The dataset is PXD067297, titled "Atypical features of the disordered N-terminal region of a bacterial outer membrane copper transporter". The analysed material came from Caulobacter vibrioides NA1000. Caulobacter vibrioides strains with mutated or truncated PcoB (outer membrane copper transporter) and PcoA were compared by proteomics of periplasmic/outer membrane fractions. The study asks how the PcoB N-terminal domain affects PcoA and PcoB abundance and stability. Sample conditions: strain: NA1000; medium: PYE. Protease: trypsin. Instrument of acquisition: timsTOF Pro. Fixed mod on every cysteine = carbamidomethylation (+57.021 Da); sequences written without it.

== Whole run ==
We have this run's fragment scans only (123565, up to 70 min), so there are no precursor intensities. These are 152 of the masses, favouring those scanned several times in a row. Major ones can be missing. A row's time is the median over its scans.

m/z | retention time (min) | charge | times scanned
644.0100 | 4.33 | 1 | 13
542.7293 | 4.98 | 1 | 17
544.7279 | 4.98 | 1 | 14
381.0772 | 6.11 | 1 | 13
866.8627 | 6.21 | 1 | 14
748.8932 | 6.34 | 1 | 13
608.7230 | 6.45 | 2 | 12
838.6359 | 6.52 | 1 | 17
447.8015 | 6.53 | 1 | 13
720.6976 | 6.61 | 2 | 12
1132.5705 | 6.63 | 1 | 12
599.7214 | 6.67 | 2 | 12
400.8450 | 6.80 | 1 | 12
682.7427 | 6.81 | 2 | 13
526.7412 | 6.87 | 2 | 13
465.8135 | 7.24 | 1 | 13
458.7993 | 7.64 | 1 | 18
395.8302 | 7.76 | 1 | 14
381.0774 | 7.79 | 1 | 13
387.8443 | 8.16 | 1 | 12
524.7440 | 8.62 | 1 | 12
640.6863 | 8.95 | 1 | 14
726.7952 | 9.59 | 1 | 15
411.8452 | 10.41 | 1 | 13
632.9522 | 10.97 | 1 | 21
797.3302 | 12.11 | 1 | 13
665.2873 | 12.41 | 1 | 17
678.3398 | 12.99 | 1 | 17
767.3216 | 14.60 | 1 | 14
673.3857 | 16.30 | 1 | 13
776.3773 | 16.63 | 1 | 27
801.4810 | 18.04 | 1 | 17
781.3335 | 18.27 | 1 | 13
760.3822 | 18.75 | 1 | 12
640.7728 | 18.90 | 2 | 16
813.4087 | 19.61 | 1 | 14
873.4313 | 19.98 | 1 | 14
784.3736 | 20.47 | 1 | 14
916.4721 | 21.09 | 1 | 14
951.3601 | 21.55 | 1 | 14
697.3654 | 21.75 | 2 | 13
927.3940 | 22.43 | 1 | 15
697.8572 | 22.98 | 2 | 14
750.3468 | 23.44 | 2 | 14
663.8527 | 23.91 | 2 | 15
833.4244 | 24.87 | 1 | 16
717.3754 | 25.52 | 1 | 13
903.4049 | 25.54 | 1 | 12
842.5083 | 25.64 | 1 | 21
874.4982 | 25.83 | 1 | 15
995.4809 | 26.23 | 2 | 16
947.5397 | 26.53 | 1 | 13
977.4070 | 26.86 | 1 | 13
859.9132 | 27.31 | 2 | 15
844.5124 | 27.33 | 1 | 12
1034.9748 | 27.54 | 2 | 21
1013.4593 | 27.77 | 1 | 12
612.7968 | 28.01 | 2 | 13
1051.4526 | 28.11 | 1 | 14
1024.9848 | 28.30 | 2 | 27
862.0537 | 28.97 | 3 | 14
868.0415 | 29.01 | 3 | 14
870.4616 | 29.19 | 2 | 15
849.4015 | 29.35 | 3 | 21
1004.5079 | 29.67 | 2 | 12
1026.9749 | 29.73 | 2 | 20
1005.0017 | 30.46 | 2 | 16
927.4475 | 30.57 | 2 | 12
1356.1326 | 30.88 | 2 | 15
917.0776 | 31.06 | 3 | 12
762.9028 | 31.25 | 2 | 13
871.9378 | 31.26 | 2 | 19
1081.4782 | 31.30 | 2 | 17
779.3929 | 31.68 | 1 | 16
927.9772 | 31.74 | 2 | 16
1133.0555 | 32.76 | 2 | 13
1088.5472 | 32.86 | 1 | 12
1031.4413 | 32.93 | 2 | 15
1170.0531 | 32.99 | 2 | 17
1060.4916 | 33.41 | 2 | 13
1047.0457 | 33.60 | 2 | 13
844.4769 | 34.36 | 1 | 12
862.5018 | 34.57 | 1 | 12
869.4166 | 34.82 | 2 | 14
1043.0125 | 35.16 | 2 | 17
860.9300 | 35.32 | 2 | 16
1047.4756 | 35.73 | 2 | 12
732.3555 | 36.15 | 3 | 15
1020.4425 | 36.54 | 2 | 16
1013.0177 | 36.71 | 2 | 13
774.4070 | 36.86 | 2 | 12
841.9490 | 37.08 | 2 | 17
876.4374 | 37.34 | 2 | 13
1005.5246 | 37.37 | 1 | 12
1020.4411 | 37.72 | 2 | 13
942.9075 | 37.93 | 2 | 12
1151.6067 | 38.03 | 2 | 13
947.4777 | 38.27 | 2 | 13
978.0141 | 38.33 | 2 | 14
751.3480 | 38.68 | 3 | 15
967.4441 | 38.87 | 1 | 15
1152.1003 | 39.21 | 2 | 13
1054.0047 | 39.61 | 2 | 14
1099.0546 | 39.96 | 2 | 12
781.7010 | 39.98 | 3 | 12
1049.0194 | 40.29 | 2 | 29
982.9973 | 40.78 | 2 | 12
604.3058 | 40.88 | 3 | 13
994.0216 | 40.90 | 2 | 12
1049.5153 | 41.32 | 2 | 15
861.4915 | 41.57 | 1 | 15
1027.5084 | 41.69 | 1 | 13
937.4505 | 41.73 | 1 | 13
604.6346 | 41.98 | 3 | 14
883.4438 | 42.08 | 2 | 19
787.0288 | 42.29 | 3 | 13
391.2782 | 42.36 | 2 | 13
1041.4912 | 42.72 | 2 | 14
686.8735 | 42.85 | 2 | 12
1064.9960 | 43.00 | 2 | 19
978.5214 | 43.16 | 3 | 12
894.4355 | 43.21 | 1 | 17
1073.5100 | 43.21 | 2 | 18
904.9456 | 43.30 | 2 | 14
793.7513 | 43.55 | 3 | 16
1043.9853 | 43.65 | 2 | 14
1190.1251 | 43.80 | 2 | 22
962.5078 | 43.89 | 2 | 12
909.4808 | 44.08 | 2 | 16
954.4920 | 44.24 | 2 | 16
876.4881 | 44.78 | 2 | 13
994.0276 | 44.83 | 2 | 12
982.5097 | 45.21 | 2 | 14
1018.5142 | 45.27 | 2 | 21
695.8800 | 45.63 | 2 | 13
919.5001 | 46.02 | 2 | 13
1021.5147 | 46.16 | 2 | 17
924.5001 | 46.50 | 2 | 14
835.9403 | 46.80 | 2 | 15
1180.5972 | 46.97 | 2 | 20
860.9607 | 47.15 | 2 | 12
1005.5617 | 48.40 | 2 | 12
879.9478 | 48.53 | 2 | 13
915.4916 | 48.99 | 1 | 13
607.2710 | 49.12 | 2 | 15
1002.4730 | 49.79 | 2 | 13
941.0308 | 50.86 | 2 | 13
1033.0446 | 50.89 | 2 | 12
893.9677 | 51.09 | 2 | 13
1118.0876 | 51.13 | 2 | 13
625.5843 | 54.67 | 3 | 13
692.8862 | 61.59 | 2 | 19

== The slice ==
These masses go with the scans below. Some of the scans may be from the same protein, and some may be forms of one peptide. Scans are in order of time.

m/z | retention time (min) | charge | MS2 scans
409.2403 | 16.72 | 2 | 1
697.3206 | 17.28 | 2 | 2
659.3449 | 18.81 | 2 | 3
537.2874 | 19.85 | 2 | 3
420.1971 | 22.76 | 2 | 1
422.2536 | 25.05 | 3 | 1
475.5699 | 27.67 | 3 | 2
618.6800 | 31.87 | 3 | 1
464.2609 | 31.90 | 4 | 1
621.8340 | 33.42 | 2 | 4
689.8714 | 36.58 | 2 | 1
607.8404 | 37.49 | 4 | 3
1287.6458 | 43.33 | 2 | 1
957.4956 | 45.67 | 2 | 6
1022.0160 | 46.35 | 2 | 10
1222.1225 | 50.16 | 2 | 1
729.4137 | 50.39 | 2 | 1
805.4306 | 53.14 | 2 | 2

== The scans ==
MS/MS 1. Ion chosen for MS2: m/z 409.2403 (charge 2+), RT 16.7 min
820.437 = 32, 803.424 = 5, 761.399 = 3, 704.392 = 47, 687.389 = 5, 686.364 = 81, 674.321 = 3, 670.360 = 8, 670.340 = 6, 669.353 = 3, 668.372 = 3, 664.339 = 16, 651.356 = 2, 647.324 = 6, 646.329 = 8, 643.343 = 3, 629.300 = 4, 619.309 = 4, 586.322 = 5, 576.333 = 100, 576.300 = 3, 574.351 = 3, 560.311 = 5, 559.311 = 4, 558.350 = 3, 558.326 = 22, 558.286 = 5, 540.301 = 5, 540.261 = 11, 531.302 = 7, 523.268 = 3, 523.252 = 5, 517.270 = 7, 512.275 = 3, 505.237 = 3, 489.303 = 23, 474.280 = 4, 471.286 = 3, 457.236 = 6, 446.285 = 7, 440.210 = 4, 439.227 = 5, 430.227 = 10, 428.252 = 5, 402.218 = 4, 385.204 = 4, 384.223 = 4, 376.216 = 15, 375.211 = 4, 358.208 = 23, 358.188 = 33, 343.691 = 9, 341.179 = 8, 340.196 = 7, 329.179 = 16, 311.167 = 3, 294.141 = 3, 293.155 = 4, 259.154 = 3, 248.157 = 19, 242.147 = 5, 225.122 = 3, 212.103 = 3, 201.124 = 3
Top candidate: LQSLQTK [98%]
Peaks accounted for: {"248.16": "y2", "376.22": "y3", "489.30": "y4", "576.33": "y5", "704.39": "y6", "242.15": "b2", "329.18": "b3", "358.21": "y3-H2O", "471.29": "y4-H2O", "558.33": "y5-H2O", "559.31": "y5-NH3", "343.69": "y6-H2O++", "225.12": "b2-NH3", "311.17": "b3-H2O", "430.23": "int(SLQT)", "457.24": "int(QSLQ)"}

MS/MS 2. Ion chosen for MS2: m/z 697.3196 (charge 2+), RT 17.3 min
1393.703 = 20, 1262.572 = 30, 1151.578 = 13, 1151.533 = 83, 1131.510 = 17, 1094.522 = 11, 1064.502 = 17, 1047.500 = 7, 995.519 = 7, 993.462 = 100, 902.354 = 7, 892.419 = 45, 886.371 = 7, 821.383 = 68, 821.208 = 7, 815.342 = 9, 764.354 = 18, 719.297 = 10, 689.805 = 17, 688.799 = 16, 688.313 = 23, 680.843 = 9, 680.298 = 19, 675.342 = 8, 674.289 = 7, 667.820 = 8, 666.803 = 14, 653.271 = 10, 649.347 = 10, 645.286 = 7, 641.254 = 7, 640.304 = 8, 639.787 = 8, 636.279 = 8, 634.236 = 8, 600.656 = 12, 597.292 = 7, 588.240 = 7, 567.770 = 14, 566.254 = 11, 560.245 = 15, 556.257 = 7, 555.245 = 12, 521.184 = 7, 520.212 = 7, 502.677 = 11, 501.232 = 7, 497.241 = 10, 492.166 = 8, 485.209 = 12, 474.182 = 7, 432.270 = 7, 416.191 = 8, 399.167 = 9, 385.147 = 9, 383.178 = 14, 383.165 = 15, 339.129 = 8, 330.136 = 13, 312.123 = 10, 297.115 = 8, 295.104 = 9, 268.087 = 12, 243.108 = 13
Top candidate: NQSATAGSMNAVKD [99%]
Peaks accounted for: {"764.35": "y7", "821.38": "y8", "892.42": "y9", "993.46": "y10", "497.24": "y10++", "1064.50": "y11", "1151.53": "y12", "640.30": "y13++", "243.11": "b2", "330.14": "b3", "1262.57": "y13-NH3", "383.17": "b4-H2O", "555.25": "b6-H2O", "688.31": "precursor-H2O++", "688.80": "precursor-NH3++"}

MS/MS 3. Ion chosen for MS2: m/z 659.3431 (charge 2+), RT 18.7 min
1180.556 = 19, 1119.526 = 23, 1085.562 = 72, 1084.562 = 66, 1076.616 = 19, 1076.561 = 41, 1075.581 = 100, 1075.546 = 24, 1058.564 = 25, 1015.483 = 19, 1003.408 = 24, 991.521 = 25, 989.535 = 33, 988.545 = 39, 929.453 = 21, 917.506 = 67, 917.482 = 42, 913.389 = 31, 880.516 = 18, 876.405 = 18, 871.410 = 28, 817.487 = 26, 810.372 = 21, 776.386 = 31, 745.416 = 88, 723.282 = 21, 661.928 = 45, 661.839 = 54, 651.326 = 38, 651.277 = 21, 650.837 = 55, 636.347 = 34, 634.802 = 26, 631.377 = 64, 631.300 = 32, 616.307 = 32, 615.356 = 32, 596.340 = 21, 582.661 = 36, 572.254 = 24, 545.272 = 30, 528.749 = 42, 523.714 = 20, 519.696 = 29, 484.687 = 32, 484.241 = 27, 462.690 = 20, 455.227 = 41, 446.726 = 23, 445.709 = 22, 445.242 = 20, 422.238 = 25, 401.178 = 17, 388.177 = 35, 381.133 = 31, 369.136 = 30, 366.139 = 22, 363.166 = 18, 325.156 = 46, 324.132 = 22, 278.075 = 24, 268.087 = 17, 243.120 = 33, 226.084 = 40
Top candidate: NQSATANSINAVK [90%]
Peaks accounted for: {"631.38": "y6", "745.42": "y7", "917.51": "y9", "988.55": "y10", "1075.58": "y11", "401.18": "b4", "226.08": "b2-NH3"}

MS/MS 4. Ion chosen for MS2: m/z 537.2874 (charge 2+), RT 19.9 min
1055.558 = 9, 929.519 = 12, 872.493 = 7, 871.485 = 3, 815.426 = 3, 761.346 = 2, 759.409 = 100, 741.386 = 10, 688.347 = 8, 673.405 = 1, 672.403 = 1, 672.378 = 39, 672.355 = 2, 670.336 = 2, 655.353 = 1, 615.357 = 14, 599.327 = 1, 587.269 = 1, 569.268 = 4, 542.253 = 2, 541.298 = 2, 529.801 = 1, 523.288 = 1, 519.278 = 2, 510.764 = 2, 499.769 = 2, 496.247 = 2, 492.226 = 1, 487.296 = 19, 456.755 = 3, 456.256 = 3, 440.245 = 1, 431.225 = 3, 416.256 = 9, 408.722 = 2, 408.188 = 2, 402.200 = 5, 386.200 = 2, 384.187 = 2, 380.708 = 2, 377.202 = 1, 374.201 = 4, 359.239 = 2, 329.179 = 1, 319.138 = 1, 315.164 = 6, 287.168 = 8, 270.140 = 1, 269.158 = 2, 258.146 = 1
Top candidate: GSGLSGQAGAIR [99%]
Peaks accounted for: {"359.24": "y3", "416.26": "y4", "487.30": "y5", "615.36": "y6", "672.38": "y7", "759.41": "y8", "872.49": "y9", "929.52": "y10", "315.16": "b4", "402.20": "b5", "587.27": "b7", "655.35": "y7-NH3", "741.39": "y8-H2O", "456.26": "y10-H2O++", "456.76": "y10-NH3++", "499.77": "y11-H2O++", "384.19": "b5-H2O", "569.27": "b7-H2O", "287.17": "a4", "374.20": "a5", "258.15": "int(SGL)", "386.20": "int(LSGQ)"}

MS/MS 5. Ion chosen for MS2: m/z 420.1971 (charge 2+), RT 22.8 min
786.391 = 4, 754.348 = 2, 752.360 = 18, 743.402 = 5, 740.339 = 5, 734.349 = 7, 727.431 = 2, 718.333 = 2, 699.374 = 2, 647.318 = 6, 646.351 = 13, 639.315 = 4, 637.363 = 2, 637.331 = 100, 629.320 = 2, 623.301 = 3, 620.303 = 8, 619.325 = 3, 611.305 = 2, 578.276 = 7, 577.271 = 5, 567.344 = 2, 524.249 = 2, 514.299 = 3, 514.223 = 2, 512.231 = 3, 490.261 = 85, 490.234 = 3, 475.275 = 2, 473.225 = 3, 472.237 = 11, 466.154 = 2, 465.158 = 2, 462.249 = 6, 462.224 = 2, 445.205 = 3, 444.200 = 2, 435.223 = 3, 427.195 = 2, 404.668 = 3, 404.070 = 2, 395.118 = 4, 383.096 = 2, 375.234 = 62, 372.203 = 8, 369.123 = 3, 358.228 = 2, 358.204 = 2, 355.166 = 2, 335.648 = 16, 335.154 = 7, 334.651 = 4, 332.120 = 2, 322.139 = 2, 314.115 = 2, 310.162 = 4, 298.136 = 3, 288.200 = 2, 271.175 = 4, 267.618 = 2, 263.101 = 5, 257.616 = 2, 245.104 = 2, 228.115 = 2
Top candidate: SDFDSLR [99%]
Peaks accounted for: {"288.20": "y2", "375.23": "y3", "490.26": "y4", "637.33": "y5", "752.36": "y6", "465.16": "b4", "271.18": "y2-NH3", "358.20": "y3-NH3", "619.33": "y5-H2O", "620.30": "y5-NH3", "310.16": "y5-H2O++", "734.35": "y6-H2O", "332.12": "b3-H2O", "322.14": "a3", "263.10": "int(DF)"}

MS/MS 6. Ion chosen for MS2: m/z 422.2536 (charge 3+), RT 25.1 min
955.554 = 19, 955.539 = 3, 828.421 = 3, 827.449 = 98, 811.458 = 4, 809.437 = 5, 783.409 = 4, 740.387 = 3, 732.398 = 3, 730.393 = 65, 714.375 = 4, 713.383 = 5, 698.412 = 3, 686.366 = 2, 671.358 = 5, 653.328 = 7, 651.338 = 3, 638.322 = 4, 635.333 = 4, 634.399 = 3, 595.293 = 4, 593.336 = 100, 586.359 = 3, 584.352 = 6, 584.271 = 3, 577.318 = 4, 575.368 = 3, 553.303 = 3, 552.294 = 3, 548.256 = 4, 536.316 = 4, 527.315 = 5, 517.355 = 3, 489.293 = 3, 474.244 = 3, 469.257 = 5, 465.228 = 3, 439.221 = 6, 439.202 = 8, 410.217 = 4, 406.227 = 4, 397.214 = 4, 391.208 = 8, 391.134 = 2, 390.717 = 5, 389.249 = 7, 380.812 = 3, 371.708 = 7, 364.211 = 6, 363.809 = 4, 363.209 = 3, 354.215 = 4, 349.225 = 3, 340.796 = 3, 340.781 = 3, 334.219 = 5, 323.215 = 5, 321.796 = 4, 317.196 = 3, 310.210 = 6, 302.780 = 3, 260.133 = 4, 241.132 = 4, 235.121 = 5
Top candidate: PVLKPHGFLTR [99%]
Peaks accounted for: {"389.25": "y3", "536.32": "y4", "593.34": "y5", "730.39": "y6", "827.45": "y7", "955.55": "y8", "584.35": "y10++", "310.21": "b3", "809.44": "y7-H2O", "517.36": "b5-H2O", "552.29": "int(PHGFL)"}

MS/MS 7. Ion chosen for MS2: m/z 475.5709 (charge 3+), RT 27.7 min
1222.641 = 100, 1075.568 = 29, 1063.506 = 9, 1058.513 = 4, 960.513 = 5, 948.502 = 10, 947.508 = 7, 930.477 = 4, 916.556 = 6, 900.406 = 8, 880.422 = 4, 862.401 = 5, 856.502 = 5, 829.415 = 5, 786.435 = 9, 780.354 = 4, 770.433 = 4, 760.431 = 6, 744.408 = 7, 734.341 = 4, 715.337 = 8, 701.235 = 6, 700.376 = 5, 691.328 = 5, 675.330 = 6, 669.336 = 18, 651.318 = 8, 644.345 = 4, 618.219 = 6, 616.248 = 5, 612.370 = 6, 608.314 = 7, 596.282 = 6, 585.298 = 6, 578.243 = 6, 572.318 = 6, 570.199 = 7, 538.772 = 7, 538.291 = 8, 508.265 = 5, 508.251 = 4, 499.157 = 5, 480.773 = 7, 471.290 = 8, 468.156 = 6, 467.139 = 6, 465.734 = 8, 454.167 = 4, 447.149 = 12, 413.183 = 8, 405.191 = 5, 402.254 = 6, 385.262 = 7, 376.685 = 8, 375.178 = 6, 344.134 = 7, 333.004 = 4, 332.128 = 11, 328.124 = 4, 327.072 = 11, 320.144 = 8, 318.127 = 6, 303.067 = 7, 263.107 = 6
Top candidate: SDFDSLRDQITK [90%]
Peaks accounted for: {"760.43": "y6", "480.77": "y8++", "1075.57": "y9", "538.29": "y9++", "1222.64": "y10", "669.34": "y11++", "471.29": "y4-H2O", "332.13": "b3-H2O", "447.15": "b4-H2O"}

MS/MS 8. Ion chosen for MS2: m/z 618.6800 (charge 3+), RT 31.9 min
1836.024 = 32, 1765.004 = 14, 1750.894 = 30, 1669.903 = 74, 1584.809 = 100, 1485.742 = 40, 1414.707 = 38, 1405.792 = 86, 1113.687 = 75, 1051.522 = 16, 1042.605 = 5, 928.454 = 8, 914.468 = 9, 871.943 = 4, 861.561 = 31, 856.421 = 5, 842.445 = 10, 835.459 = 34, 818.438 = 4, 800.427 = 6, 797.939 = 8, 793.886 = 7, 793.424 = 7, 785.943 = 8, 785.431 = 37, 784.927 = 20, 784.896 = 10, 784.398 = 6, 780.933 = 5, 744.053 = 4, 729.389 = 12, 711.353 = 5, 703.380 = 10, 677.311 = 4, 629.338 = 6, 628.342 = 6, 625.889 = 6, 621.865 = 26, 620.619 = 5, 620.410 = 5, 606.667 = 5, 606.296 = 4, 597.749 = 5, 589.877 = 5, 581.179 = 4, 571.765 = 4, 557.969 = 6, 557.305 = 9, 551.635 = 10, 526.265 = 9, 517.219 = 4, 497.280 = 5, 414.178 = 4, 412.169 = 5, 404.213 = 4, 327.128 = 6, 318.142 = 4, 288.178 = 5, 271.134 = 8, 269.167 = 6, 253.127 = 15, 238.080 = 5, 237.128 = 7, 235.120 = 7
Top candidate: ALTYYEPGLRPVLKPH [90%]
Peaks accounted for: {"253.13": "y2", "1113.69": "y10", "621.87": "y11++", "1405.79": "y12", "784.93": "y13++", "1669.90": "y14", "835.46": "y14++", "557.31": "y14+++", "235.12": "y2-H2O", "1765.00": "y15-H2O", "785.43": "y13++ M+1"}

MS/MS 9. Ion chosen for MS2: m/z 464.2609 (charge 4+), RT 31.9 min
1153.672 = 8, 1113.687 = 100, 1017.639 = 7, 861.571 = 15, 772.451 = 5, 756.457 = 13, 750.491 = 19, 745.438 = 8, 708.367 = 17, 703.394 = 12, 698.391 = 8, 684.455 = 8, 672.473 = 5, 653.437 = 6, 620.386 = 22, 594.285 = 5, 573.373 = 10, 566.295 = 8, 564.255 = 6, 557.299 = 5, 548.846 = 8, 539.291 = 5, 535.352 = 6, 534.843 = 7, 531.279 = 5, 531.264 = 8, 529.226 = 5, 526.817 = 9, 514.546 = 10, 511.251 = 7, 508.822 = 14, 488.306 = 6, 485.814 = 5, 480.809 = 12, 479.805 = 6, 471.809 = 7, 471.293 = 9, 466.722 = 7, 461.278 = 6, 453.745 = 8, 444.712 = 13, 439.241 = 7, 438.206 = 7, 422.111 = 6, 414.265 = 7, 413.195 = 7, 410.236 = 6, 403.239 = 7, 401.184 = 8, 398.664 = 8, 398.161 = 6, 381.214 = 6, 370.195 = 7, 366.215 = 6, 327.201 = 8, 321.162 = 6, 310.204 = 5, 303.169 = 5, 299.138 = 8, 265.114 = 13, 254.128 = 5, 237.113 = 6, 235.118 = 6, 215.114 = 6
Top candidate: ALTYYEPGLRPVLKPH [60%] / other [40%]
Peaks accounted for: {"508.82": "y9++", "1113.69": "y10", "703.39": "y12++", "557.30": "y14+++", "235.12": "y2-H2O", "594.29": "b5-H2O", "620.39": "int(PGLRPV)"}

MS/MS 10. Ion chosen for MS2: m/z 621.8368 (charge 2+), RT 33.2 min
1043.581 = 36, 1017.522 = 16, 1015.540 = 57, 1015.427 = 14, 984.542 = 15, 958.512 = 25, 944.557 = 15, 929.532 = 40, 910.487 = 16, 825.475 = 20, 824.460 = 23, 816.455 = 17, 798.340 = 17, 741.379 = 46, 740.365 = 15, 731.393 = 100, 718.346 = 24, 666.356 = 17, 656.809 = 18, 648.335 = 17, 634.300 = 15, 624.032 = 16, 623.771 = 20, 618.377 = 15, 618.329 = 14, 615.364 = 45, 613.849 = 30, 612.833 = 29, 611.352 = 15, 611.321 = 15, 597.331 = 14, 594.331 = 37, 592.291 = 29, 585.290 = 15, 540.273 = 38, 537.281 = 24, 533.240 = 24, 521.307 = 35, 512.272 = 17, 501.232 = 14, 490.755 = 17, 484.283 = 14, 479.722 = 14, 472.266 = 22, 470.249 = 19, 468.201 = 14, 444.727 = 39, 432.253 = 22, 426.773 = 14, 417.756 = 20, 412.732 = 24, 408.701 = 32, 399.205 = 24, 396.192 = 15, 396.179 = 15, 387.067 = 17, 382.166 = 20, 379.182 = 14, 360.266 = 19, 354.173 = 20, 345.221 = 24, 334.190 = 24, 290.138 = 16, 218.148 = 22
Top candidate: AGVGNLVDADLAK [99%]
Peaks accounted for: {"218.15": "y2", "731.39": "y7", "958.51": "y9", "1015.54": "y10", "399.21": "b5", "611.35": "b7", "382.17": "b5-NH3", "594.33": "b7-NH3", "612.83": "precursor-H2O++"}

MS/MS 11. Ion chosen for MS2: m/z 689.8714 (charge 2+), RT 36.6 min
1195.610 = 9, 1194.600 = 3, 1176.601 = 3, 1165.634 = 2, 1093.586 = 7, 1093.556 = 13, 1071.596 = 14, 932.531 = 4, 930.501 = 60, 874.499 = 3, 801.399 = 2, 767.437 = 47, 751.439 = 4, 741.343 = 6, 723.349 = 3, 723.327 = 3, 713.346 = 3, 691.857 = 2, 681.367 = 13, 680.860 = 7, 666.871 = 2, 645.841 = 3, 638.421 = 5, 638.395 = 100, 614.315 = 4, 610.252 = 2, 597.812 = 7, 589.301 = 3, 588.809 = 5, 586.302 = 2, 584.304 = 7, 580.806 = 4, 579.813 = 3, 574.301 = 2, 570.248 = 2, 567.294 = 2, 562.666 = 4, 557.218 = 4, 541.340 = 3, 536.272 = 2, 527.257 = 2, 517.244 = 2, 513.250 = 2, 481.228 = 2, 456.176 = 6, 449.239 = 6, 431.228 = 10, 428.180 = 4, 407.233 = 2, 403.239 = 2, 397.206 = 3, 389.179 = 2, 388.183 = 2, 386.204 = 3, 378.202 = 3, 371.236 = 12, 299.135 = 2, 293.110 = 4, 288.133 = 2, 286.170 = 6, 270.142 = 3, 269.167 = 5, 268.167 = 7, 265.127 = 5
Against scan 8, this peptide measures about 475.29 Da lighter. Moved by the same mass, divided by the ion's charge: that scan's y10 to 638.40 (y6 here), y12 to 930.50 (y8 here), y14 to 1194.60 (y10 here), y14++ to 597.81 (y10++ here).
Top candidate: ALTYYEPGLRPV [99%]
Peaks accounted for: {"371.24": "y3", "541.34": "y5", "638.40": "y6", "767.44": "y7", "930.50": "y8", "1093.56": "y9", "1194.60": "y10", "597.81": "y10++", "286.17": "b3", "449.24": "b4", "741.34": "b6", "1176.60": "y10-H2O", "588.81": "y10-H2O++", "589.30": "y10-NH3++", "645.84": "y11-NH3++", "268.17": "b3-H2O", "431.23": "b4-H2O", "723.33": "b6-H2O", "574.30": "b10-NH3++", "713.35": "a6", "680.86": "precursor-H2O++", "681.37": "precursor-NH3++", "293.11": "int(YE)", "378.20": "int(LTY)", "397.21": "int(EPGL)", "428.18": "int(TYY)", "456.18": "int(YYE)", "557.22": "int(TYYE)"}

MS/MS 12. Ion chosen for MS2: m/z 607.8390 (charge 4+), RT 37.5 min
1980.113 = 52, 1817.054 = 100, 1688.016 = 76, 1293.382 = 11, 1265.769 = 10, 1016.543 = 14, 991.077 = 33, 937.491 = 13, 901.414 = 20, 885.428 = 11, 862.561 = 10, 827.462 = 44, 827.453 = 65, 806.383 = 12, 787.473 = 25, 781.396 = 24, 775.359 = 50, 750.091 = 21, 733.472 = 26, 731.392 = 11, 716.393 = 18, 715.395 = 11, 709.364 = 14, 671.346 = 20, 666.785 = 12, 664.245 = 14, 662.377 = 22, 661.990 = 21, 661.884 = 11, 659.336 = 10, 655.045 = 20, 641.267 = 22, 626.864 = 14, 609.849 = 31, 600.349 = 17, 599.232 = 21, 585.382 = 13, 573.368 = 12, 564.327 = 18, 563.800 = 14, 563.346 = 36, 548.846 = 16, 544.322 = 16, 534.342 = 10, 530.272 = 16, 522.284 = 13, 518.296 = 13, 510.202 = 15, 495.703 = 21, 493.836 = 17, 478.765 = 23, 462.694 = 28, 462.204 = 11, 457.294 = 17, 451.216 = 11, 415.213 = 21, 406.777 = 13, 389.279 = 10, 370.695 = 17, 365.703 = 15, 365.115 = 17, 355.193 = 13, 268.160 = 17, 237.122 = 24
Against scan 8, the neutral mass is about 574.31 Da heavier. Shifted by that mass: that scan's y2 to 827.45 (y7 here), y10 to 1688.02 (y15 here), y12 to 1980.11 (y17 here).
Top candidate: ALTYYEPGLRPVLKPHGFLTR [90%]
Peaks accounted for: {"365.70": "y6++", "827.45": "y7", "1688.02": "y15", "563.35": "y15+++", "1817.05": "y16", "1980.11": "y17", "787.47": "y14-NH3++"}

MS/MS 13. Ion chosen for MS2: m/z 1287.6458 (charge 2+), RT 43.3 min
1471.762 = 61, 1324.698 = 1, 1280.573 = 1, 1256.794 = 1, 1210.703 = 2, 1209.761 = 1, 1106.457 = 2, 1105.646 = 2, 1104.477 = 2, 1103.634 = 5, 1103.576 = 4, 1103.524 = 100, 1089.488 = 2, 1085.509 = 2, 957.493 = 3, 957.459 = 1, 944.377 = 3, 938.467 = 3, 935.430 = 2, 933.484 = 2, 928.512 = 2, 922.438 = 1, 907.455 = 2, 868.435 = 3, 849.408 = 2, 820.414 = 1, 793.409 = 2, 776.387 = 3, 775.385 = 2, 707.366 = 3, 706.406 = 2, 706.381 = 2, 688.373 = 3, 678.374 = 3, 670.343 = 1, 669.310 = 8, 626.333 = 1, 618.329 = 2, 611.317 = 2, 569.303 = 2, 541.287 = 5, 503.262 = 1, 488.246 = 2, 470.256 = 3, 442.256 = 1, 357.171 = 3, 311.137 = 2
Top candidate: no reliable match

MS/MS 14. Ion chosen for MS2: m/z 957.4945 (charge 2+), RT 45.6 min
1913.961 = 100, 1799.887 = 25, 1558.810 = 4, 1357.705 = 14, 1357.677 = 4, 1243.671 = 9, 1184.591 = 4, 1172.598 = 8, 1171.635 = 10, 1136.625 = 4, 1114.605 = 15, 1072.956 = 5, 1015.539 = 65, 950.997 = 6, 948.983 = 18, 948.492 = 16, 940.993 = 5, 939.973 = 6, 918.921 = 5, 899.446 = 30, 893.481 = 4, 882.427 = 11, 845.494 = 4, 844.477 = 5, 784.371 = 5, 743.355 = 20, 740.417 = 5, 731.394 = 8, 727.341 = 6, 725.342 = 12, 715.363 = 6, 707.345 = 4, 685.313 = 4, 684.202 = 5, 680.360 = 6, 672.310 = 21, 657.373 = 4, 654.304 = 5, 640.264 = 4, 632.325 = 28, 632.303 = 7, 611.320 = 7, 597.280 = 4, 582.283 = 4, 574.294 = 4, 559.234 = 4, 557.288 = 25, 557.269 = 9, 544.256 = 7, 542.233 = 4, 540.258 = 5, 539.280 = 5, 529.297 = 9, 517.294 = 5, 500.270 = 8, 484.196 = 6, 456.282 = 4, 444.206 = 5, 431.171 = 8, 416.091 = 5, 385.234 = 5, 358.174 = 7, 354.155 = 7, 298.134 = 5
Top candidate: LQDSLDAGVGNLVDADLAK [99%]
Peaks accounted for: {"517.29": "y5", "632.33": "y6", "731.39": "y7", "844.48": "y8", "1015.54": "y10", "1114.61": "y11", "1171.64": "y12", "1357.71": "y14", "444.21": "b4", "557.29": "b5", "672.31": "b6", "743.36": "b7", "899.45": "b9", "500.27": "y5-NH3", "539.28": "b5-H2O", "540.26": "b5-NH3", "654.30": "b6-H2O", "725.34": "b7-H2O", "882.43": "b9-NH3", "529.30": "a5", "715.36": "a7", "948.49": "precursor-H2O++", "948.98": "precursor-NH3++"}

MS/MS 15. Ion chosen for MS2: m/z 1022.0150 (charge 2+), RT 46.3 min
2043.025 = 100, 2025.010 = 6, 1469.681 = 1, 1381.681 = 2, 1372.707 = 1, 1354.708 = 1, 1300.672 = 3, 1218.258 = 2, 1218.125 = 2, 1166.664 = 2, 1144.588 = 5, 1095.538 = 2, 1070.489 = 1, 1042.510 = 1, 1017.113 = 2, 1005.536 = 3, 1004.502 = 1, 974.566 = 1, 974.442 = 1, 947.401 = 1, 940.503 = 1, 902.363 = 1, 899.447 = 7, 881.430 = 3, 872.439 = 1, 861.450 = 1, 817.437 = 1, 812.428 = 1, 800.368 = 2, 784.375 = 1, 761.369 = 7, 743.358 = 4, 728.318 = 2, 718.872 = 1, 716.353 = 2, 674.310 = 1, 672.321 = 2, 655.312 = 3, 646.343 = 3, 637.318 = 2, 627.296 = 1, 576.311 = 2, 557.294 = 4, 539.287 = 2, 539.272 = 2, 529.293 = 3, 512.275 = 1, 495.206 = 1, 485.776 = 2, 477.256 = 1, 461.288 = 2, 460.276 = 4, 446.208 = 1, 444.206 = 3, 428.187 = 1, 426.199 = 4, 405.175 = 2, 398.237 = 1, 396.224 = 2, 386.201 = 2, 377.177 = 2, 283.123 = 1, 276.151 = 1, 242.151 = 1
Against scan 14, this peptide measures about 129.04 Da heavier. Shared peaks include that scan's b4, b5, b6, b7 and b9. Shifted by that mass: scan 14's y5 to 646.34 (y6 here), y6 to 761.37 (y7 here), y10 to 1144.59 (y11 here), y12 to 1300.67 (y13 here).
Top candidate: LQDSLDAGVGNLVDADLAKE [99%]
Peaks accounted for: {"276.15": "y2", "460.28": "y4", "646.34": "y6", "761.37": "y7", "1144.59": "y11", "1300.67": "y13", "242.15": "b2", "444.21": "b4", "557.29": "b5", "672.32": "b6", "743.36": "b7", "800.37": "b8", "899.45": "b9", "426.20": "b4-H2O", "539.29": "b5-H2O", "881.43": "b9-H2O", "2043.03": "precursor"}

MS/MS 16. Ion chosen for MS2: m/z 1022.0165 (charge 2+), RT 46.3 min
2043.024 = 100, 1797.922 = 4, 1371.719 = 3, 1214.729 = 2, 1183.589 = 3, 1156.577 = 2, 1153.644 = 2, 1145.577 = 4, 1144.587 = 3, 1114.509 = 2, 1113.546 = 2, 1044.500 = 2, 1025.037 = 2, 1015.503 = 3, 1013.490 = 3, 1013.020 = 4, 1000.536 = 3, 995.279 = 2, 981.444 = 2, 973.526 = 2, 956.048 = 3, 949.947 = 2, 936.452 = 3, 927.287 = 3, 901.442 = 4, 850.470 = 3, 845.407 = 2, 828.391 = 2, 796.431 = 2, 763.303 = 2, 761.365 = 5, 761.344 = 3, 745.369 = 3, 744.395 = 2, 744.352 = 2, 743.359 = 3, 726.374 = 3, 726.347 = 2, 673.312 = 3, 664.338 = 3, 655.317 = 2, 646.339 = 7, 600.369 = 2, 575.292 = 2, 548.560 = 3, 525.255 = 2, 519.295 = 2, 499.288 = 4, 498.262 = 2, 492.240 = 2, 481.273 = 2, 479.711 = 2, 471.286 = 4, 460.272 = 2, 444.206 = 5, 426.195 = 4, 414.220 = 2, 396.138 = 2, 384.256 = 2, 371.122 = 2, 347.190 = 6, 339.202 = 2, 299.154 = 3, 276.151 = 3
Same precursor as scan 15 and at about the same time. Shared peaks include scan 15's b4, b7, y2, y4, y6, y7 and y11.
Top candidate: LQDSLDAGVGNLVDADLAKE [99%]
Peaks accounted for: {"276.15": "y2", "347.19": "y3", "460.27": "y4", "575.29": "y5", "646.34": "y6", "761.37": "y7", "973.53": "y9", "1144.59": "y11", "1371.72": "y14", "901.44": "y18++", "444.21": "b4", "743.36": "b7", "1183.59": "b12", "744.35": "y7-NH3", "426.20": "b4-H2O", "1013.02": "precursor-H2O++", "1013.49": "precursor-NH3++", "2043.02": "precursor"}

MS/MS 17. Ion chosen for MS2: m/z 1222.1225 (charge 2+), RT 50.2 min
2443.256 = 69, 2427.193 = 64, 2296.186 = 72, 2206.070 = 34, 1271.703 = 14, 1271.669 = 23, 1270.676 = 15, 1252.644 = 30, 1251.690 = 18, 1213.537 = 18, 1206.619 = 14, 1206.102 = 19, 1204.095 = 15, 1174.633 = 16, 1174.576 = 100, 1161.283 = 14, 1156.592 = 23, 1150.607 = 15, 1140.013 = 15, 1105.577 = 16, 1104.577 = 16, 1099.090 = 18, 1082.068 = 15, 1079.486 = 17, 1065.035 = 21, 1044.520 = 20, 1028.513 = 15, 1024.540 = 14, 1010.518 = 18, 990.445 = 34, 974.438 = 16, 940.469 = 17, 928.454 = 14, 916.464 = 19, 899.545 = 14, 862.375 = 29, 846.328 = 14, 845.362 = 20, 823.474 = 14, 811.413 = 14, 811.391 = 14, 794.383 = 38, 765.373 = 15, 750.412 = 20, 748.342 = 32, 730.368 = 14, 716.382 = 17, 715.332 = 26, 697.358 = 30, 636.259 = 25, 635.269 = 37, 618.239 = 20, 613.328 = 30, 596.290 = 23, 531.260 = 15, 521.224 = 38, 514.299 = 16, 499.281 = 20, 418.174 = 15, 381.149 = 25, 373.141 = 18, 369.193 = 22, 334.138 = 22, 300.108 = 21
Top candidate: ALNSINTNSGALIALQNLNSTNAE [90%]
Peaks accounted for: {"521.22": "y5", "635.27": "y6", "748.34": "y7", "862.38": "y8", "990.45": "y9", "1174.58": "y11", "499.28": "b5", "613.33": "b6", "1156.59": "b12", "2296.19": "b23", "618.24": "y6-NH3", "845.36": "y8-NH3", "697.36": "b7-NH3", "811.39": "b8-NH3", "1251.69": "b13-H2O", "1252.64": "b13-NH3"}

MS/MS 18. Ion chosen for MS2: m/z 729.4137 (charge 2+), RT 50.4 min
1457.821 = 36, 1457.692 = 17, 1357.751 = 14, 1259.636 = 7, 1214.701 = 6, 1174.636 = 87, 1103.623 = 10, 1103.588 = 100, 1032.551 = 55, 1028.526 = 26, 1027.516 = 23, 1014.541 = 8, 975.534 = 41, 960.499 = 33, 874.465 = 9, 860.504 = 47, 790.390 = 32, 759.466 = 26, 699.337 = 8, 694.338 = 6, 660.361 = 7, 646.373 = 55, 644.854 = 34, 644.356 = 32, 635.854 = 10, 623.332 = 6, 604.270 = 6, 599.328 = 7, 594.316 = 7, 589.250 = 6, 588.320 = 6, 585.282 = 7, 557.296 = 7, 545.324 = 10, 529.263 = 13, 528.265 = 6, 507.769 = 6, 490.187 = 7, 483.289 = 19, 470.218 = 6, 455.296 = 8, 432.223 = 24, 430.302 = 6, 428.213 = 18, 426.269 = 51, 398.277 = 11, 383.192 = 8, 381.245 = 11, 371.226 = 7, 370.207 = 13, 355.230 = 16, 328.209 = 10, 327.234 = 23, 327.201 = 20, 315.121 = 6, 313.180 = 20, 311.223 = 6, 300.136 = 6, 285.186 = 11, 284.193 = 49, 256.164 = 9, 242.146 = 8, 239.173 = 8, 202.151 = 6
Top candidate: VALAAGDTITDLLGK [99%]
Peaks accounted for: {"430.30": "y4", "545.32": "y5", "646.37": "y6", "759.47": "y7", "860.50": "y8", "975.53": "y9", "1032.55": "y10", "1103.59": "y11", "1174.64": "y12", "644.36": "y13++", "284.19": "b3", "355.23": "b4", "426.27": "b5", "483.29": "b6", "1028.53": "b11", "371.23": "y7-H2O++", "1014.54": "y10-H2O", "507.77": "y10-H2O++", "635.85": "y13-NH3++", "398.28": "a5", "455.30": "a6", "1457.82": "precursor", "256.16": "int(ALA)", "327.20": "int(ALAA)", "644.85": "y13++ M+1"}

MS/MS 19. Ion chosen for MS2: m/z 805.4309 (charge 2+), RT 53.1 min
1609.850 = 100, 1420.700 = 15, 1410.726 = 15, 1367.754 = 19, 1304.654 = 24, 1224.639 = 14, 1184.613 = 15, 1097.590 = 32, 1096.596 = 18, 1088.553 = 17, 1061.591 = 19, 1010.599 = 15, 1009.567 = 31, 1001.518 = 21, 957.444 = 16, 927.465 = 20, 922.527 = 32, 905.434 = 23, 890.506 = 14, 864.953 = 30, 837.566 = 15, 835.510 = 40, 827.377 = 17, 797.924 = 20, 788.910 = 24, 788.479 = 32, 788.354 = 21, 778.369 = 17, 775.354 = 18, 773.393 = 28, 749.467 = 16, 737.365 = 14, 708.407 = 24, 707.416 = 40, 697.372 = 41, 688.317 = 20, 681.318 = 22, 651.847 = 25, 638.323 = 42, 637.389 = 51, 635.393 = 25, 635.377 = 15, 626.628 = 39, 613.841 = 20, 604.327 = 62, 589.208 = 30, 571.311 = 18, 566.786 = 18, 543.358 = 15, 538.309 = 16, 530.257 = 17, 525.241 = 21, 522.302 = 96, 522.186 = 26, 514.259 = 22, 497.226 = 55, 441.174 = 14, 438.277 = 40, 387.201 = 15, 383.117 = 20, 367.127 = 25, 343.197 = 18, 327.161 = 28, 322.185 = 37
Top candidate: SIANQSSSSILSLFR [99%]
Peaks accounted for: {"322.19": "y2", "522.30": "y4", "635.39": "y5", "835.51": "y7", "922.53": "y8", "1009.57": "y9", "1096.60": "y10", "1224.64": "y11", "514.26": "b5", "688.32": "b7", "775.35": "b8", "1088.55": "b11", "604.33": "y11-NH3++", "497.23": "b5-NH3", "1609.85": "precursor"}

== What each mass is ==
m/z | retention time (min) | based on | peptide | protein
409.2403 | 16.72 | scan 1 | LQSLQTK | fljM (or a close relative)
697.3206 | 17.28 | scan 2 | NQSATAGSMNAVKD | fljM
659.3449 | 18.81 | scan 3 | NQSATANSINAVK | a variant or close relative of fljM
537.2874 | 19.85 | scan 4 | GSGLSGQAGAIR | rpsI
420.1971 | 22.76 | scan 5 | SDFDSLR | fljM (or a close relative)
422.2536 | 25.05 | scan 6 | PVLKPHGFLTR | rpsI
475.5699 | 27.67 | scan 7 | SDFDSLRDQITK | fljM (or a close relative)
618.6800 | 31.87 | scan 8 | ALTYYEPGLRPVLKPH | rpsI
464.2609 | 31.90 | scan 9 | ALTYYEPGLRPVLKPH (uncertain) | rpsI, if the peptide is right
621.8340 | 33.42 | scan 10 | AGVGNLVDADLAK | fljM (or a close relative)
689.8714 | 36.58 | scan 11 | ALTYYEPGLRPV | rpsI
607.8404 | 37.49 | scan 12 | ALTYYEPGLRPVLKPHGFLTR | rpsI
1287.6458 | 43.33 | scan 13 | unassigned | -
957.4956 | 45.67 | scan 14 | LQDSLDAGVGNLVDADLAK | fljM (or a close relative)
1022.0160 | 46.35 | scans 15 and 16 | LQDSLDAGVGNLVDADLAKE | fljM (or a close relative)
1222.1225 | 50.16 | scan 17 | ALNSINTNSGALIALQNLNSTNAE | fljM (or a close relative)
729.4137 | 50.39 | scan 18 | VALAAGDTITDLLGK | fljM (or a close relative)
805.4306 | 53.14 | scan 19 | SIANQSSSSILSLFR | fljM (or a close relative)

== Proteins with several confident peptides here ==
- Scans 1, 2, 3, 5, 7, 10, 14, 15, 16, 17, 18 and 19: 11 peptides of Flagellin FljM (fljM, O52529) or of its close relatives.
- Scans 4, 6, 8, 11 and 12: 5 peptides of Small ribosomal subunit protein uS9 (rpsI, B8H554). These scans cover residues 96-107 and 113-133 of its 157 residues. Scan 9 may belong here too.